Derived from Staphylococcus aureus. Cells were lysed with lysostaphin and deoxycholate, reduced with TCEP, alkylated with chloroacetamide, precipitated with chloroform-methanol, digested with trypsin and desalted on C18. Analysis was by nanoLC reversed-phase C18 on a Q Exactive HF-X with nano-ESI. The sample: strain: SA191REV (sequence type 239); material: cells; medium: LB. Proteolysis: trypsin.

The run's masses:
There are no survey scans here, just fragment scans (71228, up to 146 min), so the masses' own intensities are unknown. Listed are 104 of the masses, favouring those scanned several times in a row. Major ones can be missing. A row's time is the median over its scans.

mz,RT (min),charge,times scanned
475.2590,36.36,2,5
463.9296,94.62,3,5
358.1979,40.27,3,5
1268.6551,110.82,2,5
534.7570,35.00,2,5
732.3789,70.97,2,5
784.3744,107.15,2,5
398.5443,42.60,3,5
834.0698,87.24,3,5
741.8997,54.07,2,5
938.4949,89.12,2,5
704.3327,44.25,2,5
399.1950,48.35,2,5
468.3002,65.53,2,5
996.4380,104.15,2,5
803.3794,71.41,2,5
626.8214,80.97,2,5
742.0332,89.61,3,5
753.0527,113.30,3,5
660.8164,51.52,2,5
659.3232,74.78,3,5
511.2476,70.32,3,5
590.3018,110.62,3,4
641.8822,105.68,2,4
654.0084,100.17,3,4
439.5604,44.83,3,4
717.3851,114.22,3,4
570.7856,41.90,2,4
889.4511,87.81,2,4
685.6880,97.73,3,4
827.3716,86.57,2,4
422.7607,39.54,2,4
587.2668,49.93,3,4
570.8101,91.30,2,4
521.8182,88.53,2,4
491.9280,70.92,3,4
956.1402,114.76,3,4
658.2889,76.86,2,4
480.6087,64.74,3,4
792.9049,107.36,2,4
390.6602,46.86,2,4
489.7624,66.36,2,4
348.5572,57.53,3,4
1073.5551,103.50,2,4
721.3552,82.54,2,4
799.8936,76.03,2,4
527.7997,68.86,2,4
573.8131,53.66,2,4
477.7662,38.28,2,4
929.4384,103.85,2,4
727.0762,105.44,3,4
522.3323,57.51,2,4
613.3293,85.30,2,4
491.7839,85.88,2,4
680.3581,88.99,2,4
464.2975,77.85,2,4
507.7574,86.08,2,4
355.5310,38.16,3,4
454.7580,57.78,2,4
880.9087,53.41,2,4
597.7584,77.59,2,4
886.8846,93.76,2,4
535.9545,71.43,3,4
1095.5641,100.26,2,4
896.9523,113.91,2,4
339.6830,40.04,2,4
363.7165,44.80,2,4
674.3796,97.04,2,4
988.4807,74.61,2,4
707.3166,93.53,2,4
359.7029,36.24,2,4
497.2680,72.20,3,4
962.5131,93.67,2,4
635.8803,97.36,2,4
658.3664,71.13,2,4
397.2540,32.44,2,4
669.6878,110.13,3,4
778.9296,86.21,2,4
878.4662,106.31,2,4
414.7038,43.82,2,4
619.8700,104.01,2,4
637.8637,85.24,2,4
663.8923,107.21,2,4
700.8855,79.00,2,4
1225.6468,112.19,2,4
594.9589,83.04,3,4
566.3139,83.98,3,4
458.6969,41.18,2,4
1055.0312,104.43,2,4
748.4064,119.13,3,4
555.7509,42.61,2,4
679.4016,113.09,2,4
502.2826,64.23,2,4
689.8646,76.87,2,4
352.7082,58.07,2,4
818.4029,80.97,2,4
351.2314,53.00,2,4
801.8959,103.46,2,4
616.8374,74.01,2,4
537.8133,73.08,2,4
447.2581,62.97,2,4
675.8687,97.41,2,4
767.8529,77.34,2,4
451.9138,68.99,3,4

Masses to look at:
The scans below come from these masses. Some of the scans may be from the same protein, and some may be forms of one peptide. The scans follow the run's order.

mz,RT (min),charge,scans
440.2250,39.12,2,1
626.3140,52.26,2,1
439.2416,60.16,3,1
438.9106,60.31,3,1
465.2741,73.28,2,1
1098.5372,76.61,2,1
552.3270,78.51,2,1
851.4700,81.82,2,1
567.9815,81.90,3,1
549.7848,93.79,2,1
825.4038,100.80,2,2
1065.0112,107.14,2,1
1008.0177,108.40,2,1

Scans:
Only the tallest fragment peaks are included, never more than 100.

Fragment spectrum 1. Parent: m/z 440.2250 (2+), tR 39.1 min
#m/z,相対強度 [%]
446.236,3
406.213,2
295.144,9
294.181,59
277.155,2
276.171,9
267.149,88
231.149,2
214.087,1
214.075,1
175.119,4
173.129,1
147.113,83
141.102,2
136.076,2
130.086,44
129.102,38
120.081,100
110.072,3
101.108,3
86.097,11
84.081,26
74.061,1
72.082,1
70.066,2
Candidate sequences:
  LSTMAAER with an M+1 precursor	0.40
Protein: Putative pre-16S rRNA nuclease (SAV1616, P67489), if the peptide is right
Interpreted peaks: [(86.10, "L/I immonium"), (175.12, "y1"), (446.24, "y4"), (173.13, "a2"), (74.06, "T immonium")]

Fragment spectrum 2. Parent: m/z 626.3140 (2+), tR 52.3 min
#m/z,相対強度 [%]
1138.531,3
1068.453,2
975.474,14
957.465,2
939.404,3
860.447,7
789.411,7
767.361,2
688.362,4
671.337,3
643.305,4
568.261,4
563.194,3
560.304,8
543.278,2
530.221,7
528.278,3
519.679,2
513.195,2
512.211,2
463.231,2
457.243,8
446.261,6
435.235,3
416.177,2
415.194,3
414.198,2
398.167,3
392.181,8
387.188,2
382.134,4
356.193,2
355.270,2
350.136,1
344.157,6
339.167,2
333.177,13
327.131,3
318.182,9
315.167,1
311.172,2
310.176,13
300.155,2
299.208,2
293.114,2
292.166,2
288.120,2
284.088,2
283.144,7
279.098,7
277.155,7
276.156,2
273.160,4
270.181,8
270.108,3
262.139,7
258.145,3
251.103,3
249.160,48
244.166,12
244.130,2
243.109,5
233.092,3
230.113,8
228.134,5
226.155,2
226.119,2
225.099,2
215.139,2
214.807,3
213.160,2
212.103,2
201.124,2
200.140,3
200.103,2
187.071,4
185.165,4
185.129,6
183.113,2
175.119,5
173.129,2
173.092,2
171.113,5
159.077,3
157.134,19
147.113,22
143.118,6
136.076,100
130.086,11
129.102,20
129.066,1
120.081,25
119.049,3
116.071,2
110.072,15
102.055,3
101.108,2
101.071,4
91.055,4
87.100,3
Candidate sequences:
  LYDATQNIADK	0.99
Protein: Cell-wall-anchored protein SasD (LPXAG motif) (SAMEA4552975_01639, A0AAN2D6I9)
Interpreted peaks: [(136.08, "Y immonium"), (249.16, "a2"), (147.11, "y1"), (129.10, "y1-H2O"), (157.13, "internal IA-CO"), (975.47, "y9"), (333.18, "y3"), (130.09, "y1-NH3"), (560.30, "y5"), (457.24, "internal TQNI"), (392.18, "b3"), (230.11, "internal TQ"), (789.41, "y7"), (860.45, "y8"), (277.16, "b2"), (262.14, "y2"), (279.10, "internal YD"), (446.26, "y4"), (185.13, "internal IA"), (344.16, "internal TQN"), (243.11, "internal QN"), (228.13, "internal NI"), (187.07, "internal DA"), (688.36, "y6"), (101.07, "Q immonium"), (251.10, "internal YD-CO"), (415.19, "internal ATQN"), (200.14, "internal NI-CO"), (159.08, "internal DA-CO"), (671.34, "y6-NH3"), (270.11, "internal DAT-H2O"), (1138.53, "y10"), (288.12, "internal DAT"), (173.09, "internal AT"), (414.20, "internal NIAD"), (957.47, "y9-H2O"), (543.28, "y5-NH3"), (101.11, "K immonium"), (244.13, "y2-H2O"), (356.19, "internal QNI"), (416.18, "internal DATQ"), (212.10, "internal TQ-H2O"), (300.16, "internal IAD"), (350.14, "internal YDA"), (315.17, "y3-H2O")]

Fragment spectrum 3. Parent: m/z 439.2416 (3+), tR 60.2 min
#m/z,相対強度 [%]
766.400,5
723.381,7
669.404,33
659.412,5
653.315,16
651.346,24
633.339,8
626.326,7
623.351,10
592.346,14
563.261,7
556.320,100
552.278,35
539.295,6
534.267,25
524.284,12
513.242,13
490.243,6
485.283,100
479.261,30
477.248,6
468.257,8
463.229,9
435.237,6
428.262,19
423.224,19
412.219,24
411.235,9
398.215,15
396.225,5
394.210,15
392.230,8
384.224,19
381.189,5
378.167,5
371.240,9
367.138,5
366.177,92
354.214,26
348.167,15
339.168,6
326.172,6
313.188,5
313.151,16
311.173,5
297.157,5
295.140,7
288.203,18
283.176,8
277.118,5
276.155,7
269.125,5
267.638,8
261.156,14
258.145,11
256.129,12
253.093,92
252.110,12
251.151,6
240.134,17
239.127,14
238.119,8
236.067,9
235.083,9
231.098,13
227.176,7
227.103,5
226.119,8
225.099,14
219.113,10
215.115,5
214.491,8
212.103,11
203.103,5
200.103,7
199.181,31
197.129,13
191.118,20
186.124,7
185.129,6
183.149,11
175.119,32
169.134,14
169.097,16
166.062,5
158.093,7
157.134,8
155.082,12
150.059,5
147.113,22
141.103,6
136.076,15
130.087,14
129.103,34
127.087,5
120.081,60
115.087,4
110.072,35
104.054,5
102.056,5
Candidate sequences:
  DHLLLPIDHNK with an M+1 precursor	0.90
Protein: Spermidine/putrescine ABC transporter substrate-binding protein (CV021_09835, A0A7Z1SBY9)
Interpreted peaks: [(253.09, "b2"), (366.18, "b3"), (110.07, "H immonium"), (129.10, "y1-H2O"), (479.26, "b4"), (147.11, "y1"), (240.13, "b4^2"), (348.17, "b3-H2O"), (398.22, "y3"), (130.09, "y1-NH3"), (592.35, "b5"), (261.16, "y2"), (225.10, "a2"), (513.24, "y4"), (235.08, "b2-H2O"), (463.23, "internal PIDH"), (723.38, "y6"), (626.33, "y5"), (326.17, "internal PID"), (367.14, "internal DHN"), (381.19, "y3-NH3")]

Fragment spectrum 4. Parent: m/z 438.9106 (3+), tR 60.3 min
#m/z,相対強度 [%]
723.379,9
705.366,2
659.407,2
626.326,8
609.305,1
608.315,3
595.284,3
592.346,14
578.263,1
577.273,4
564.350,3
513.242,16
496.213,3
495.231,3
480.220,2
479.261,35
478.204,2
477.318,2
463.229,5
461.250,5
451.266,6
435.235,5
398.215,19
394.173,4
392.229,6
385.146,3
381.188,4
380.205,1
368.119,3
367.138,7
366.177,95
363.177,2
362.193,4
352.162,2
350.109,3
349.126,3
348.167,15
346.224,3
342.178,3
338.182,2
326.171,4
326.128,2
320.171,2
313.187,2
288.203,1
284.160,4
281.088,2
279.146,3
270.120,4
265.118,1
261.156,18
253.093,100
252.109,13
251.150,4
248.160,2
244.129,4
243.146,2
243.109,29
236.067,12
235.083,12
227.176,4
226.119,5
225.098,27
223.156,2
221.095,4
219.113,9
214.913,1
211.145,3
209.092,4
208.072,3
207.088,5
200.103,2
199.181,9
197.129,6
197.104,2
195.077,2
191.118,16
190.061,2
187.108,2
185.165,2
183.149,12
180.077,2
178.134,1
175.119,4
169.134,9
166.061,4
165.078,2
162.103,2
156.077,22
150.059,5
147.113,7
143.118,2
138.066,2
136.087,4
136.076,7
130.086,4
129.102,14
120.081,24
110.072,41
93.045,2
Candidate sequences:
  DHLLLPIDHNK	0.99
Protein: Spermidine/putrescine ABC transporter substrate-binding protein (CV021_09835, A0A7Z1SBY9)
Interpreted peaks: [(253.09, "b2"), (366.18, "b3"), (110.07, "H immonium"), (479.26, "b4"), (225.10, "a2"), (398.22, "y3"), (261.16, "y2"), (513.24, "y4"), (348.17, "b3-H2O"), (129.10, "y1-H2O"), (592.35, "b5"), (252.11, "internal HN"), (235.08, "b2-H2O"), (183.15, "internal LP-CO"), (723.38, "y6"), (199.18, "internal LL-CO"), (626.33, "y5"), (367.14, "internal DHN"), (147.11, "y1"), (451.27, "a4"), (463.23, "internal PIDH"), (461.25, "b4-H2O"), (244.13, "y2-NH3"), (130.09, "y1-NH3"), (381.19, "y3-NH3"), (251.15, "internal HL"), (227.18, "internal LL"), (362.19, "y6^2"), (326.17, "internal PID"), (577.27, "internal PIDHN"), (495.23, "y4-H2O"), (564.35, "a5"), (496.21, "y4-NH3"), (211.15, "internal LP"), (608.32, "y5-H2O"), (705.37, "y6-H2O"), (338.18, "a3"), (477.32, "internal HLLL"), (243.15, "y2-H2O"), (480.22, "internal IDHN"), (223.16, "internal HL-CO"), (609.31, "y5-NH3"), (380.21, "y3-H2O")]

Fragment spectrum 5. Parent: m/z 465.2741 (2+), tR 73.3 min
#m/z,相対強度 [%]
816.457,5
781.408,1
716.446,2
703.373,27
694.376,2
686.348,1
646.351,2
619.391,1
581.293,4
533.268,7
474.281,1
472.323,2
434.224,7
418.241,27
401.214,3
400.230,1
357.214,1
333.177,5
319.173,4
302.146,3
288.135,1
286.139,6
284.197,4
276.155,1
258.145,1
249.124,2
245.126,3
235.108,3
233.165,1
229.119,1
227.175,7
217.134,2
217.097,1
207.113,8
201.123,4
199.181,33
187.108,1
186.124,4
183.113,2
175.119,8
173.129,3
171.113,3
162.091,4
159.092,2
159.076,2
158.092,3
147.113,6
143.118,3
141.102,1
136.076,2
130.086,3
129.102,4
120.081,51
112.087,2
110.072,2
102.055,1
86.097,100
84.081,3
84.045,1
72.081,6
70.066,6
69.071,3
Candidate sequences:
  ILGLDVGSR	0.99
Protein: Putative pre-16S rRNA nuclease (SAV1616, P67489)
Interpreted peaks: [(86.10, "L/I immonium"), (199.18, "a2"), (703.37, "y7"), (418.24, "y4"), (175.12, "y1"), (533.27, "y5"), (227.18, "b2"), (72.08, "V immonium"), (286.14, "internal GLD"), (816.46, "y8"), (319.17, "y3"), (201.12, "internal LD-CO"), (284.20, "b3"), (302.15, "y3-NH3"), (143.12, "internal LG-CO"), (171.11, "internal LG"), (158.09, "y1-NH3"), (245.13, "y2-NH3"), (401.21, "y4-NH3"), (646.35, "y6"), (112.09, "R-NH3 immonium"), (400.23, "y4-H2O"), (229.12, "internal LD"), (686.35, "y7-NH3")]
Likely also present: FSLFTGEK (2+, m/z 464.74): y1 147.11, b2 235.11, y2 276.16, y3 333.18, y4 434.22, y5 581.29, y6 694.38, y7 781.41

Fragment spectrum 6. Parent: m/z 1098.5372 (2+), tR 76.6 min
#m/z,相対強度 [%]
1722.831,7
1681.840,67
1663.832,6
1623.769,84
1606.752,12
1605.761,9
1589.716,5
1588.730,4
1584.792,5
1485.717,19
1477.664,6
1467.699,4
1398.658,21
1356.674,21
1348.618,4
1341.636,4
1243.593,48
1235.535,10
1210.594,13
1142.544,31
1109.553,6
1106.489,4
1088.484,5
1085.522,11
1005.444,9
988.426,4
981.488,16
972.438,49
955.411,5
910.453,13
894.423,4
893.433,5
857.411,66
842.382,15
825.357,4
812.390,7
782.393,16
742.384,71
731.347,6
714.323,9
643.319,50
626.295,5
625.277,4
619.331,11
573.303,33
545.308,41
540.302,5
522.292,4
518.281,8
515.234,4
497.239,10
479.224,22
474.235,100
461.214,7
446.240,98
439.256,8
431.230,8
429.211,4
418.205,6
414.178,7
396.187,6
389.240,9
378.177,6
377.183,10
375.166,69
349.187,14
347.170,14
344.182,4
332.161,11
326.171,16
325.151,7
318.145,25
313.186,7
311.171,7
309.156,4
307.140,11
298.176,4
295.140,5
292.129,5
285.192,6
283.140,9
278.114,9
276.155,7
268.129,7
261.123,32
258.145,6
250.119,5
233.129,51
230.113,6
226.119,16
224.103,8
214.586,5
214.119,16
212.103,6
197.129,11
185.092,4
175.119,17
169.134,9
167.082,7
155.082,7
Candidate sequences:
  PYGGVVPQGMTQAQYTELEK	0.99
Protein: Cell-wall-anchored protein SasD (LPXAG motif) (SAMEA4552975_01639, A0AAN2D6I9)
Interpreted peaks: [(474.24, "b5"), (446.24, "a5"), (1623.77, "y14"), (375.17, "b4"), (233.13, "a2"), (545.31, "a6"), (573.30, "b6"), (261.12, "b2"), (318.15, "b3"), (1398.66, "y12"), (326.17, "internal TEL-H2O"), (782.39, "y6"), (981.49, "y8"), (214.12, "internal GGV"), (347.17, "a4"), (1210.59, "y10"), (910.45, "y7"), (1606.75, "y14-NH3"), (619.33, "y5"), (377.18, "internal YGGV"), (283.14, "internal PQG"), (278.11, "internal YGG"), (389.24, "y3"), (1605.76, "y14-H2O"), (518.28, "y4"), (1722.83, "y15"), (812.39, "y14^2"), (276.16, "y2"), (414.18, "internal PQGM"), (313.19, "internal GGVV"), (1109.55, "y9"), (258.15, "y2-H2O"), (893.43, "y7-NH3"), (1341.64, "y11"), (429.21, "internal TQAQ"), (344.18, "internal TEL")]

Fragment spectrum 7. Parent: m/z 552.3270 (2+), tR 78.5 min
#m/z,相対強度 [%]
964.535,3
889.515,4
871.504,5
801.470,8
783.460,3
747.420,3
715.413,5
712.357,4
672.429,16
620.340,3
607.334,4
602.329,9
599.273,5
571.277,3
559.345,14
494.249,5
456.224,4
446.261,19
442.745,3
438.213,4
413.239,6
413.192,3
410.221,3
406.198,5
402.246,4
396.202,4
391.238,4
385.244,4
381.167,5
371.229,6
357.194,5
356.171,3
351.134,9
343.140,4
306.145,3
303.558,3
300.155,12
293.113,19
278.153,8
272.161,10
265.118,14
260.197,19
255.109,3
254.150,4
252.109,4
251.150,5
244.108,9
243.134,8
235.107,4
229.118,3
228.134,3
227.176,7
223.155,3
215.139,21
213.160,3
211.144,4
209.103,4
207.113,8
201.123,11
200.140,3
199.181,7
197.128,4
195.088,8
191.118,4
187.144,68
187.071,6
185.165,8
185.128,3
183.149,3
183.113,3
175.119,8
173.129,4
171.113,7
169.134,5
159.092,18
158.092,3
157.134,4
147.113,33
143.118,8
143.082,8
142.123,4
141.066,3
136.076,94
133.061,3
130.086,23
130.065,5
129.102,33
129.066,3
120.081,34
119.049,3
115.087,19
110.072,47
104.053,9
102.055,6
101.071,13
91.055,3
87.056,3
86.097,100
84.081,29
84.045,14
Candidate sequences: unknown

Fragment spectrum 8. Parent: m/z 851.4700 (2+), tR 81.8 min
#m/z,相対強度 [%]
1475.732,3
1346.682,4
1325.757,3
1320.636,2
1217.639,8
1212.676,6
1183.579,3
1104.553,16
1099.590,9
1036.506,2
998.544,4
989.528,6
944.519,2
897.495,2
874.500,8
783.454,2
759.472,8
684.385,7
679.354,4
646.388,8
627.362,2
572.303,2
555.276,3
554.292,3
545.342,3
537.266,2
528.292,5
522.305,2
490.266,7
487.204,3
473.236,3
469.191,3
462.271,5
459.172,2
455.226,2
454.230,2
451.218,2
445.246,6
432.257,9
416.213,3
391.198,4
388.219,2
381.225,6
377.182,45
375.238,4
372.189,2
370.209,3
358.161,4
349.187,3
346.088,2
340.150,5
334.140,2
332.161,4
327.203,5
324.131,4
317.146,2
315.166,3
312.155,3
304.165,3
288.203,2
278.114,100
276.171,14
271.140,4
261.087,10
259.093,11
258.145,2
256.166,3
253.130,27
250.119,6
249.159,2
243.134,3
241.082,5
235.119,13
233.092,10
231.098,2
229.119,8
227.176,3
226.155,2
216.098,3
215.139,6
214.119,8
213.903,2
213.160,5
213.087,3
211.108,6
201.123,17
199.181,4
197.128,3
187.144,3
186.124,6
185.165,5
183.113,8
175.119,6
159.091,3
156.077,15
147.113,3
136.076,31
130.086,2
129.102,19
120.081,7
Candidate sequences:
  YNVIITTNVGVFKPH	0.99
Protein: Cell-wall-anchored protein SasD (LPXAG motif) (SAMEA4552975_01639, A0AAN2D6I9)
Interpreted peaks: [(278.11, "b2"), (377.18, "b3"), (136.08, "Y immonium"), (253.13, "y2"), (156.08, "y1"), (276.17, "internal FK"), (235.12, "y2-H2O"), (261.09, "b2-NH3"), (1099.59, "y10"), (432.26, "internal GVFK"), (214.12, "internal NV"), (684.39, "y6"), (490.27, "b4"), (120.08, "F immonium"), (1212.68, "y11"), (250.12, "a2"), (215.14, "internal IT"), (381.23, "y3"), (186.12, "internal NV-CO"), (213.16, "internal VI"), (528.29, "y4"), (327.20, "internal NVI"), (185.17, "internal VI-CO"), (462.27, "a4"), (199.18, "internal II-CO"), (375.24, "internal VFK"), (271.14, "internal NVG"), (998.54, "y9"), (227.18, "internal II"), (416.21, "internal TTNV"), (1325.76, "y12"), (473.24, "b4-NH3"), (304.17, "internal GVF"), (370.21, "internal NVGV"), (197.13, "internal IT-H2O"), (349.19, "a3"), (256.17, "internal VGV"), (216.10, "internal TN"), (187.14, "internal IT-CO"), (315.17, "internal TNV"), (317.15, "internal TTN"), (897.50, "y8"), (783.45, "y7"), (372.19, "internal TNVG"), (226.16, "internal KP"), (627.36, "y5")]

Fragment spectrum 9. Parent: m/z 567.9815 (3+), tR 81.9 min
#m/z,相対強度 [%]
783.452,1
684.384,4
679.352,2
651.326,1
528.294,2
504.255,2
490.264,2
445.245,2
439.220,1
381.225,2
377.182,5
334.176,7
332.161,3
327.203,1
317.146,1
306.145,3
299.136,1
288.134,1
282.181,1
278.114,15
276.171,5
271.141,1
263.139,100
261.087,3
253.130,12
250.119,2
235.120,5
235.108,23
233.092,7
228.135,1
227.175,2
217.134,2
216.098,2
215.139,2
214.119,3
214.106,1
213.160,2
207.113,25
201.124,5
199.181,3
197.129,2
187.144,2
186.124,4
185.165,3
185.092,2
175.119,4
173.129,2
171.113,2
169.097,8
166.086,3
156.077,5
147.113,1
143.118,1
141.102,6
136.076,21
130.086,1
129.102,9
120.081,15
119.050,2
The same neutral mass as scan 8, in a different charge state and at about the same time. Recurring here: that scan's b3, b4, y1, y2, y3, y4, y6 and y7.
Candidate sequences:
  YNVIITTNVGVFKPH	0.99
Protein: Cell-wall-anchored protein SasD (LPXAG motif) (SAMEA4552975_01639, A0AAN2D6I9)
Interpreted peaks: [(136.08, "Y immonium"), (120.08, "F immonium"), (278.11, "b2"), (253.13, "y2"), (156.08, "y1"), (235.12, "y2-H2O"), (377.18, "b3"), (684.38, "y6"), (261.09, "b2-NH3"), (528.29, "y4"), (381.23, "y3"), (250.12, "a2"), (490.26, "b4"), (327.20, "internal NVI"), (317.15, "internal TTN"), (299.14, "internal TTN-H2O"), (271.14, "internal NVG"), (783.45, "y7")]

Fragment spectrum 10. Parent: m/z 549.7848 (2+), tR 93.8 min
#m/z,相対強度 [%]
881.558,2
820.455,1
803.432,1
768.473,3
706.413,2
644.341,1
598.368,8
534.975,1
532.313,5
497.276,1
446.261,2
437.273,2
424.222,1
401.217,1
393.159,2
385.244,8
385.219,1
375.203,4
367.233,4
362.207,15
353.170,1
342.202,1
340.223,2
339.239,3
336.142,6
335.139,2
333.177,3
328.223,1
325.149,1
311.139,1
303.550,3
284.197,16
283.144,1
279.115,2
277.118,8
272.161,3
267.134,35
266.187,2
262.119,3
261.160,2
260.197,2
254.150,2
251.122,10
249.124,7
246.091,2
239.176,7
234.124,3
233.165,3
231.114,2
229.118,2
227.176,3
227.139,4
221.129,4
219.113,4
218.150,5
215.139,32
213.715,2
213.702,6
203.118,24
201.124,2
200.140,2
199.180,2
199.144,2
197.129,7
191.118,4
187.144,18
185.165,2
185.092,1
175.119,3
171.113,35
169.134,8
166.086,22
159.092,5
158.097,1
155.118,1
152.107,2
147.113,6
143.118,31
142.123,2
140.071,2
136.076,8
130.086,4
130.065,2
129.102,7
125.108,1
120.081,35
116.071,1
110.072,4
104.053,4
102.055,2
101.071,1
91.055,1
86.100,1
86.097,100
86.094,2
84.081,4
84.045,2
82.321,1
Candidate sequences:
  FMNFLLDAK	0.99
Protein: Spermidine/putrescine ABC transporter substrate-binding protein (CV021_09835, A0A7Z1SBY9)
Interpreted peaks: [(86.10, "L/I immonium"), (120.08, "F immonium"), (251.12, "a2"), (129.10, "y1-H2O"), (147.11, "y1"), (218.15, "y2"), (375.20, "internal NFL"), (130.09, "y1-NH3"), (104.05, "M immonium"), (84.08, "K-NH3 immonium"), (333.18, "y3"), (200.14, "y2-H2O"), (446.26, "y4"), (706.41, "y6"), (393.16, "b3"), (279.12, "b2"), (201.12, "y2-NH3"), (820.46, "y7"), (342.20, "internal LLD"), (803.43, "y7-NH3")]

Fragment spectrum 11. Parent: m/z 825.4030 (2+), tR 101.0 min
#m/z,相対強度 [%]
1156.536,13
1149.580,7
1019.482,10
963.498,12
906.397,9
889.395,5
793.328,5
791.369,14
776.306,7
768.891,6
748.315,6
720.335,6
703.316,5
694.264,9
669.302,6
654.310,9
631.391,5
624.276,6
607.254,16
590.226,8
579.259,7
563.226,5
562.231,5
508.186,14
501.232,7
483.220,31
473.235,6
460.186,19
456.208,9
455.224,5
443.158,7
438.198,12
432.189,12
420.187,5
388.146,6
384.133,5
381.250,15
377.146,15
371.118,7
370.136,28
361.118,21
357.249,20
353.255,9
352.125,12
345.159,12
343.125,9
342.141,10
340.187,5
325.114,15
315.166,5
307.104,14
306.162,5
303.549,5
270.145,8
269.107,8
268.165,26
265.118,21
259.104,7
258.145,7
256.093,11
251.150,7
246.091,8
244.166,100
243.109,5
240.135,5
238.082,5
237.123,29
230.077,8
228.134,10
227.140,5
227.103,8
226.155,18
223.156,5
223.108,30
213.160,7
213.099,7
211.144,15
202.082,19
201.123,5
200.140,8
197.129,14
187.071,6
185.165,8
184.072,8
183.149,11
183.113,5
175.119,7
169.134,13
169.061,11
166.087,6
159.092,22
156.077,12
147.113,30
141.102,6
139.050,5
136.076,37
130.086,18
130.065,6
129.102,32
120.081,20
Candidate sequences:
  EGSNLWFDNMVIPK	0.99
Protein: Spermidine/putrescine ABC transporter substrate-binding protein (CV021_09835, A0A7Z1SBY9)
Interpreted peaks: [(244.17, "y2"), (129.10, "y1-H2O"), (483.22, "b5-H2O"), (147.11, "y1"), (370.14, "b4-H2O"), (159.09, "W immonium"), (361.12, "internal DNM"), (357.25, "y3"), (120.08, "F immonium"), (460.19, "internal DNMV"), (226.16, "y2-H2O"), (130.09, "y1-NH3"), (377.15, "internal FDN"), (508.19, "internal FDNM"), (345.16, "internal NMV"), (963.50, "y8"), (256.09, "b3-H2O"), (169.06, "b2-H2O"), (371.12, "b4-NH3"), (1149.58, "y9"), (501.23, "b5"), (259.10, "internal GSN"), (187.07, "b2"), (669.30, "b6-H2O"), (473.24, "a5"), (388.15, "b4"), (315.17, "internal SNL"), (563.23, "internal WFDN"), (227.14, "y2-NH3")]

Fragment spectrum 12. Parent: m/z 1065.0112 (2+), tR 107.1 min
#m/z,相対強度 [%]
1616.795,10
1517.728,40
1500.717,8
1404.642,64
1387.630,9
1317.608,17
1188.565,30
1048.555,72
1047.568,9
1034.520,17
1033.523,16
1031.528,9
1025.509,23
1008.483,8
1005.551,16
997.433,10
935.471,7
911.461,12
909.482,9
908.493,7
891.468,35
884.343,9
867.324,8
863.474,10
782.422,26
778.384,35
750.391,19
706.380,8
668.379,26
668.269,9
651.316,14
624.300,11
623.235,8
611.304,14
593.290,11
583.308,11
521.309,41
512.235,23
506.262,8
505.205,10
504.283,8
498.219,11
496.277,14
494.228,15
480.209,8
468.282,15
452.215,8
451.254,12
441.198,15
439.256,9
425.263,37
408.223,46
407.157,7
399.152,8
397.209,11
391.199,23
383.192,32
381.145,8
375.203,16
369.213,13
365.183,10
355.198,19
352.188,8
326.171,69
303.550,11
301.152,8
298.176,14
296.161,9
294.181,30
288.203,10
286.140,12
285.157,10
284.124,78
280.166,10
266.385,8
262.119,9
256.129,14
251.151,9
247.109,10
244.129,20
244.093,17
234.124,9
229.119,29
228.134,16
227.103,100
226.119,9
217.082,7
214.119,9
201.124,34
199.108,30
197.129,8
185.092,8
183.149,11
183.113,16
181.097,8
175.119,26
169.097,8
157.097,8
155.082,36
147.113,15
Candidate sequences:
  DLGPEVLSEYNENFLNFK with an M+1 precursor	0.99
Protein: Spermidine/putrescine ABC transporter substrate-binding protein (CV021_09835, A0A7Z1SBY9)
Interpreted peaks: [(284.12, "internal GPE"), (326.17, "internal PEV"), (1404.64, "y11"), (408.22, "y3"), (521.31, "y4"), (1517.73, "y12"), (201.12, "a2"), (383.19, "b4"), (1188.57, "y9"), (294.18, "y2"), (229.12, "b2"), (782.42, "y6"), (668.38, "y5"), (512.24, "b5"), (391.20, "y3-NH3"), (1025.51, "y8"), (355.20, "a4"), (1317.61, "y10"), (375.20, "internal NFL"), (494.23, "b5-H2O"), (147.11, "y1"), (611.30, "b6"), (286.14, "b3"), (911.46, "y7"), (583.31, "a6"), (593.29, "b6-H2O"), (397.21, "internal LGPE"), (505.21, "internal NENF"), (1616.80, "y13"), (365.18, "b4-H2O"), (439.26, "internal PEVL"), (1008.48, "y8-NH3"), (504.28, "y4-NH3"), (706.38, "b7-H2O"), (407.16, "internal EYN")]

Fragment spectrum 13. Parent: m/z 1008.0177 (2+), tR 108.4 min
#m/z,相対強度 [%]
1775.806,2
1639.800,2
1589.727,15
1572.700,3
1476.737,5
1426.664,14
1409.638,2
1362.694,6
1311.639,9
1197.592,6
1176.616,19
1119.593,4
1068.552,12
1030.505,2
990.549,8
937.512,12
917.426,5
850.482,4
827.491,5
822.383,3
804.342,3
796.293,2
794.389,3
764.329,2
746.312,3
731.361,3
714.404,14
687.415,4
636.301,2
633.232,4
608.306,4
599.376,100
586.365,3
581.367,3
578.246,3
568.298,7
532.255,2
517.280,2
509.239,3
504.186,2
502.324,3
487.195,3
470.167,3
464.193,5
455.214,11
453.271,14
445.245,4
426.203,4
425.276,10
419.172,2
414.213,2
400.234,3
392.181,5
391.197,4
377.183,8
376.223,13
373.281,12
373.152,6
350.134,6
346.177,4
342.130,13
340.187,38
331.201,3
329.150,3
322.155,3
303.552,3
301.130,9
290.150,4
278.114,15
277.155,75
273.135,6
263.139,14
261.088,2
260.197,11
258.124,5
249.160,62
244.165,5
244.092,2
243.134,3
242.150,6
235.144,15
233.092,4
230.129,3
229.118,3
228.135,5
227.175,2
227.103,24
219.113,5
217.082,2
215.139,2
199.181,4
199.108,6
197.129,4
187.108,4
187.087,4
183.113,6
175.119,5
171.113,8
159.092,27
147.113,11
Candidate sequences:
  IYVYNWGEYIDPELIK	0.90
Protein: Spermidine/putrescine ABC transporter substrate-binding protein (CV021_09835, A0A7Z1SBY9)
Interpreted peaks: [(599.38, "y5"), (277.16, "b2"), (249.16, "a2"), (340.19, "internal PEL"), (159.09, "W immonium"), (227.10, "internal PE"), (1176.62, "y10"), (235.14, "internal YV-CO"), (278.11, "internal YN"), (453.27, "internal PELI"), (263.14, "internal YV"), (714.40, "y6"), (376.22, "b3"), (342.13, "internal DPE"), (373.28, "y3"), (147.11, "y1"), (455.21, "internal IDPE"), (260.20, "y2"), (301.13, "internal NW"), (377.18, "internal VYN"), (990.55, "y8"), (350.13, "internal GEY"), (1362.69, "y11"), (199.11, "internal PE-CO"), (273.14, "internal NW-CO"), (373.15, "internal WGE"), (464.19, "internal YNW"), (392.18, "internal YID"), (827.49, "y7"), (1476.74, "y12"), (426.20, "internal YVY"), (1119.59, "y9"), (199.18, "internal LI-CO"), (487.20, "internal NWGE"), (229.12, "internal ID"), (502.32, "y4"), (243.13, "internal EL"), (822.38, "b6-NH3"), (581.37, "y5-H2O"), (1639.80, "y13"), (636.30, "b5-NH3"), (215.14, "internal EL-CO"), (227.18, "internal LI")]
Likely also present: VAAWYDNEMSYTAQLVR (2+, m/z 1008.98): b2 171.11, y1 175.12, b3 242.15, y5 586.37, y6 687.42, y7 850.48, y8 937.51, y9 1068.55, y10 1197.59, y11 1311.64, y12 1426.66, y13 1589.73, y14 1775.81

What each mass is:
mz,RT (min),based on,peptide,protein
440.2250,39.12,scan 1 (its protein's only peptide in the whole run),LSTMAAER with an M+1 precursor (only a guess),"SAV1616, if the peptide is right (rests on one peptide)"
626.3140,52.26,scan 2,LYDATQNIADK,Cell-wall-anchored protein SasD (LPXAG motif) (A0AAN2D6I9)
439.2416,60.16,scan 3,DHLLLPIDHNK with an M+1 precursor,Spermidine/putrescine ABC transporter substrate-binding protein (A0A7Z1SBY9)
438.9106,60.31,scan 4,DHLLLPIDHNK,Spermidine/putrescine ABC transporter substrate-binding protein (A0A7Z1SBY9)
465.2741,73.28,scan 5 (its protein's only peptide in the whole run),ILGLDVGSR,SAV1616 (rests on one peptide)
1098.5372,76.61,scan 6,PYGGVVPQGMTQAQYTELEK,Cell-wall-anchored protein SasD (LPXAG motif) (A0AAN2D6I9)
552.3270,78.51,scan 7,unknown,-
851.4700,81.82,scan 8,YNVIITTNVGVFKPH,Cell-wall-anchored protein SasD (LPXAG motif) (A0AAN2D6I9)
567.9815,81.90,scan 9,YNVIITTNVGVFKPH,Cell-wall-anchored protein SasD (LPXAG motif) (A0AAN2D6I9)
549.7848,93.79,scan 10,FMNFLLDAK,Spermidine/putrescine ABC transporter substrate-binding protein (A0A7Z1SBY9)
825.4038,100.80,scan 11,EGSNLWFDNMVIPK,Spermidine/putrescine ABC transporter substrate-binding protein (A0A7Z1SBY9)
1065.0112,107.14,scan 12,DLGPEVLSEYNENFLNFK with an M+1 precursor,Spermidine/putrescine ABC transporter substrate-binding protein (A0A7Z1SBY9)
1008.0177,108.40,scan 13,IYVYNWGEYIDPELIK,Spermidine/putrescine ABC transporter substrate-binding protein (A0A7Z1SBY9)

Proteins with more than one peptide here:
- Scans 2, 6, 8 and 9: 3 peptides of Cell-wall-anchored protein SasD (LPXAG motif) (SAMEA4552975_01639, A0AAN2D6I9). These scans cover residues 48-67 and 85-110 of its 241 residues.
- Scans 3, 4, 10, 11, 12 and 13: 5 peptides of Spermidine/putrescine ABC transporter substrate-binding protein (CV021_09835, A0A7Z1SBY9). These scans cover residues 37-52, 100-110, 257-270, 281-289 and 336-353 of its 357 residues.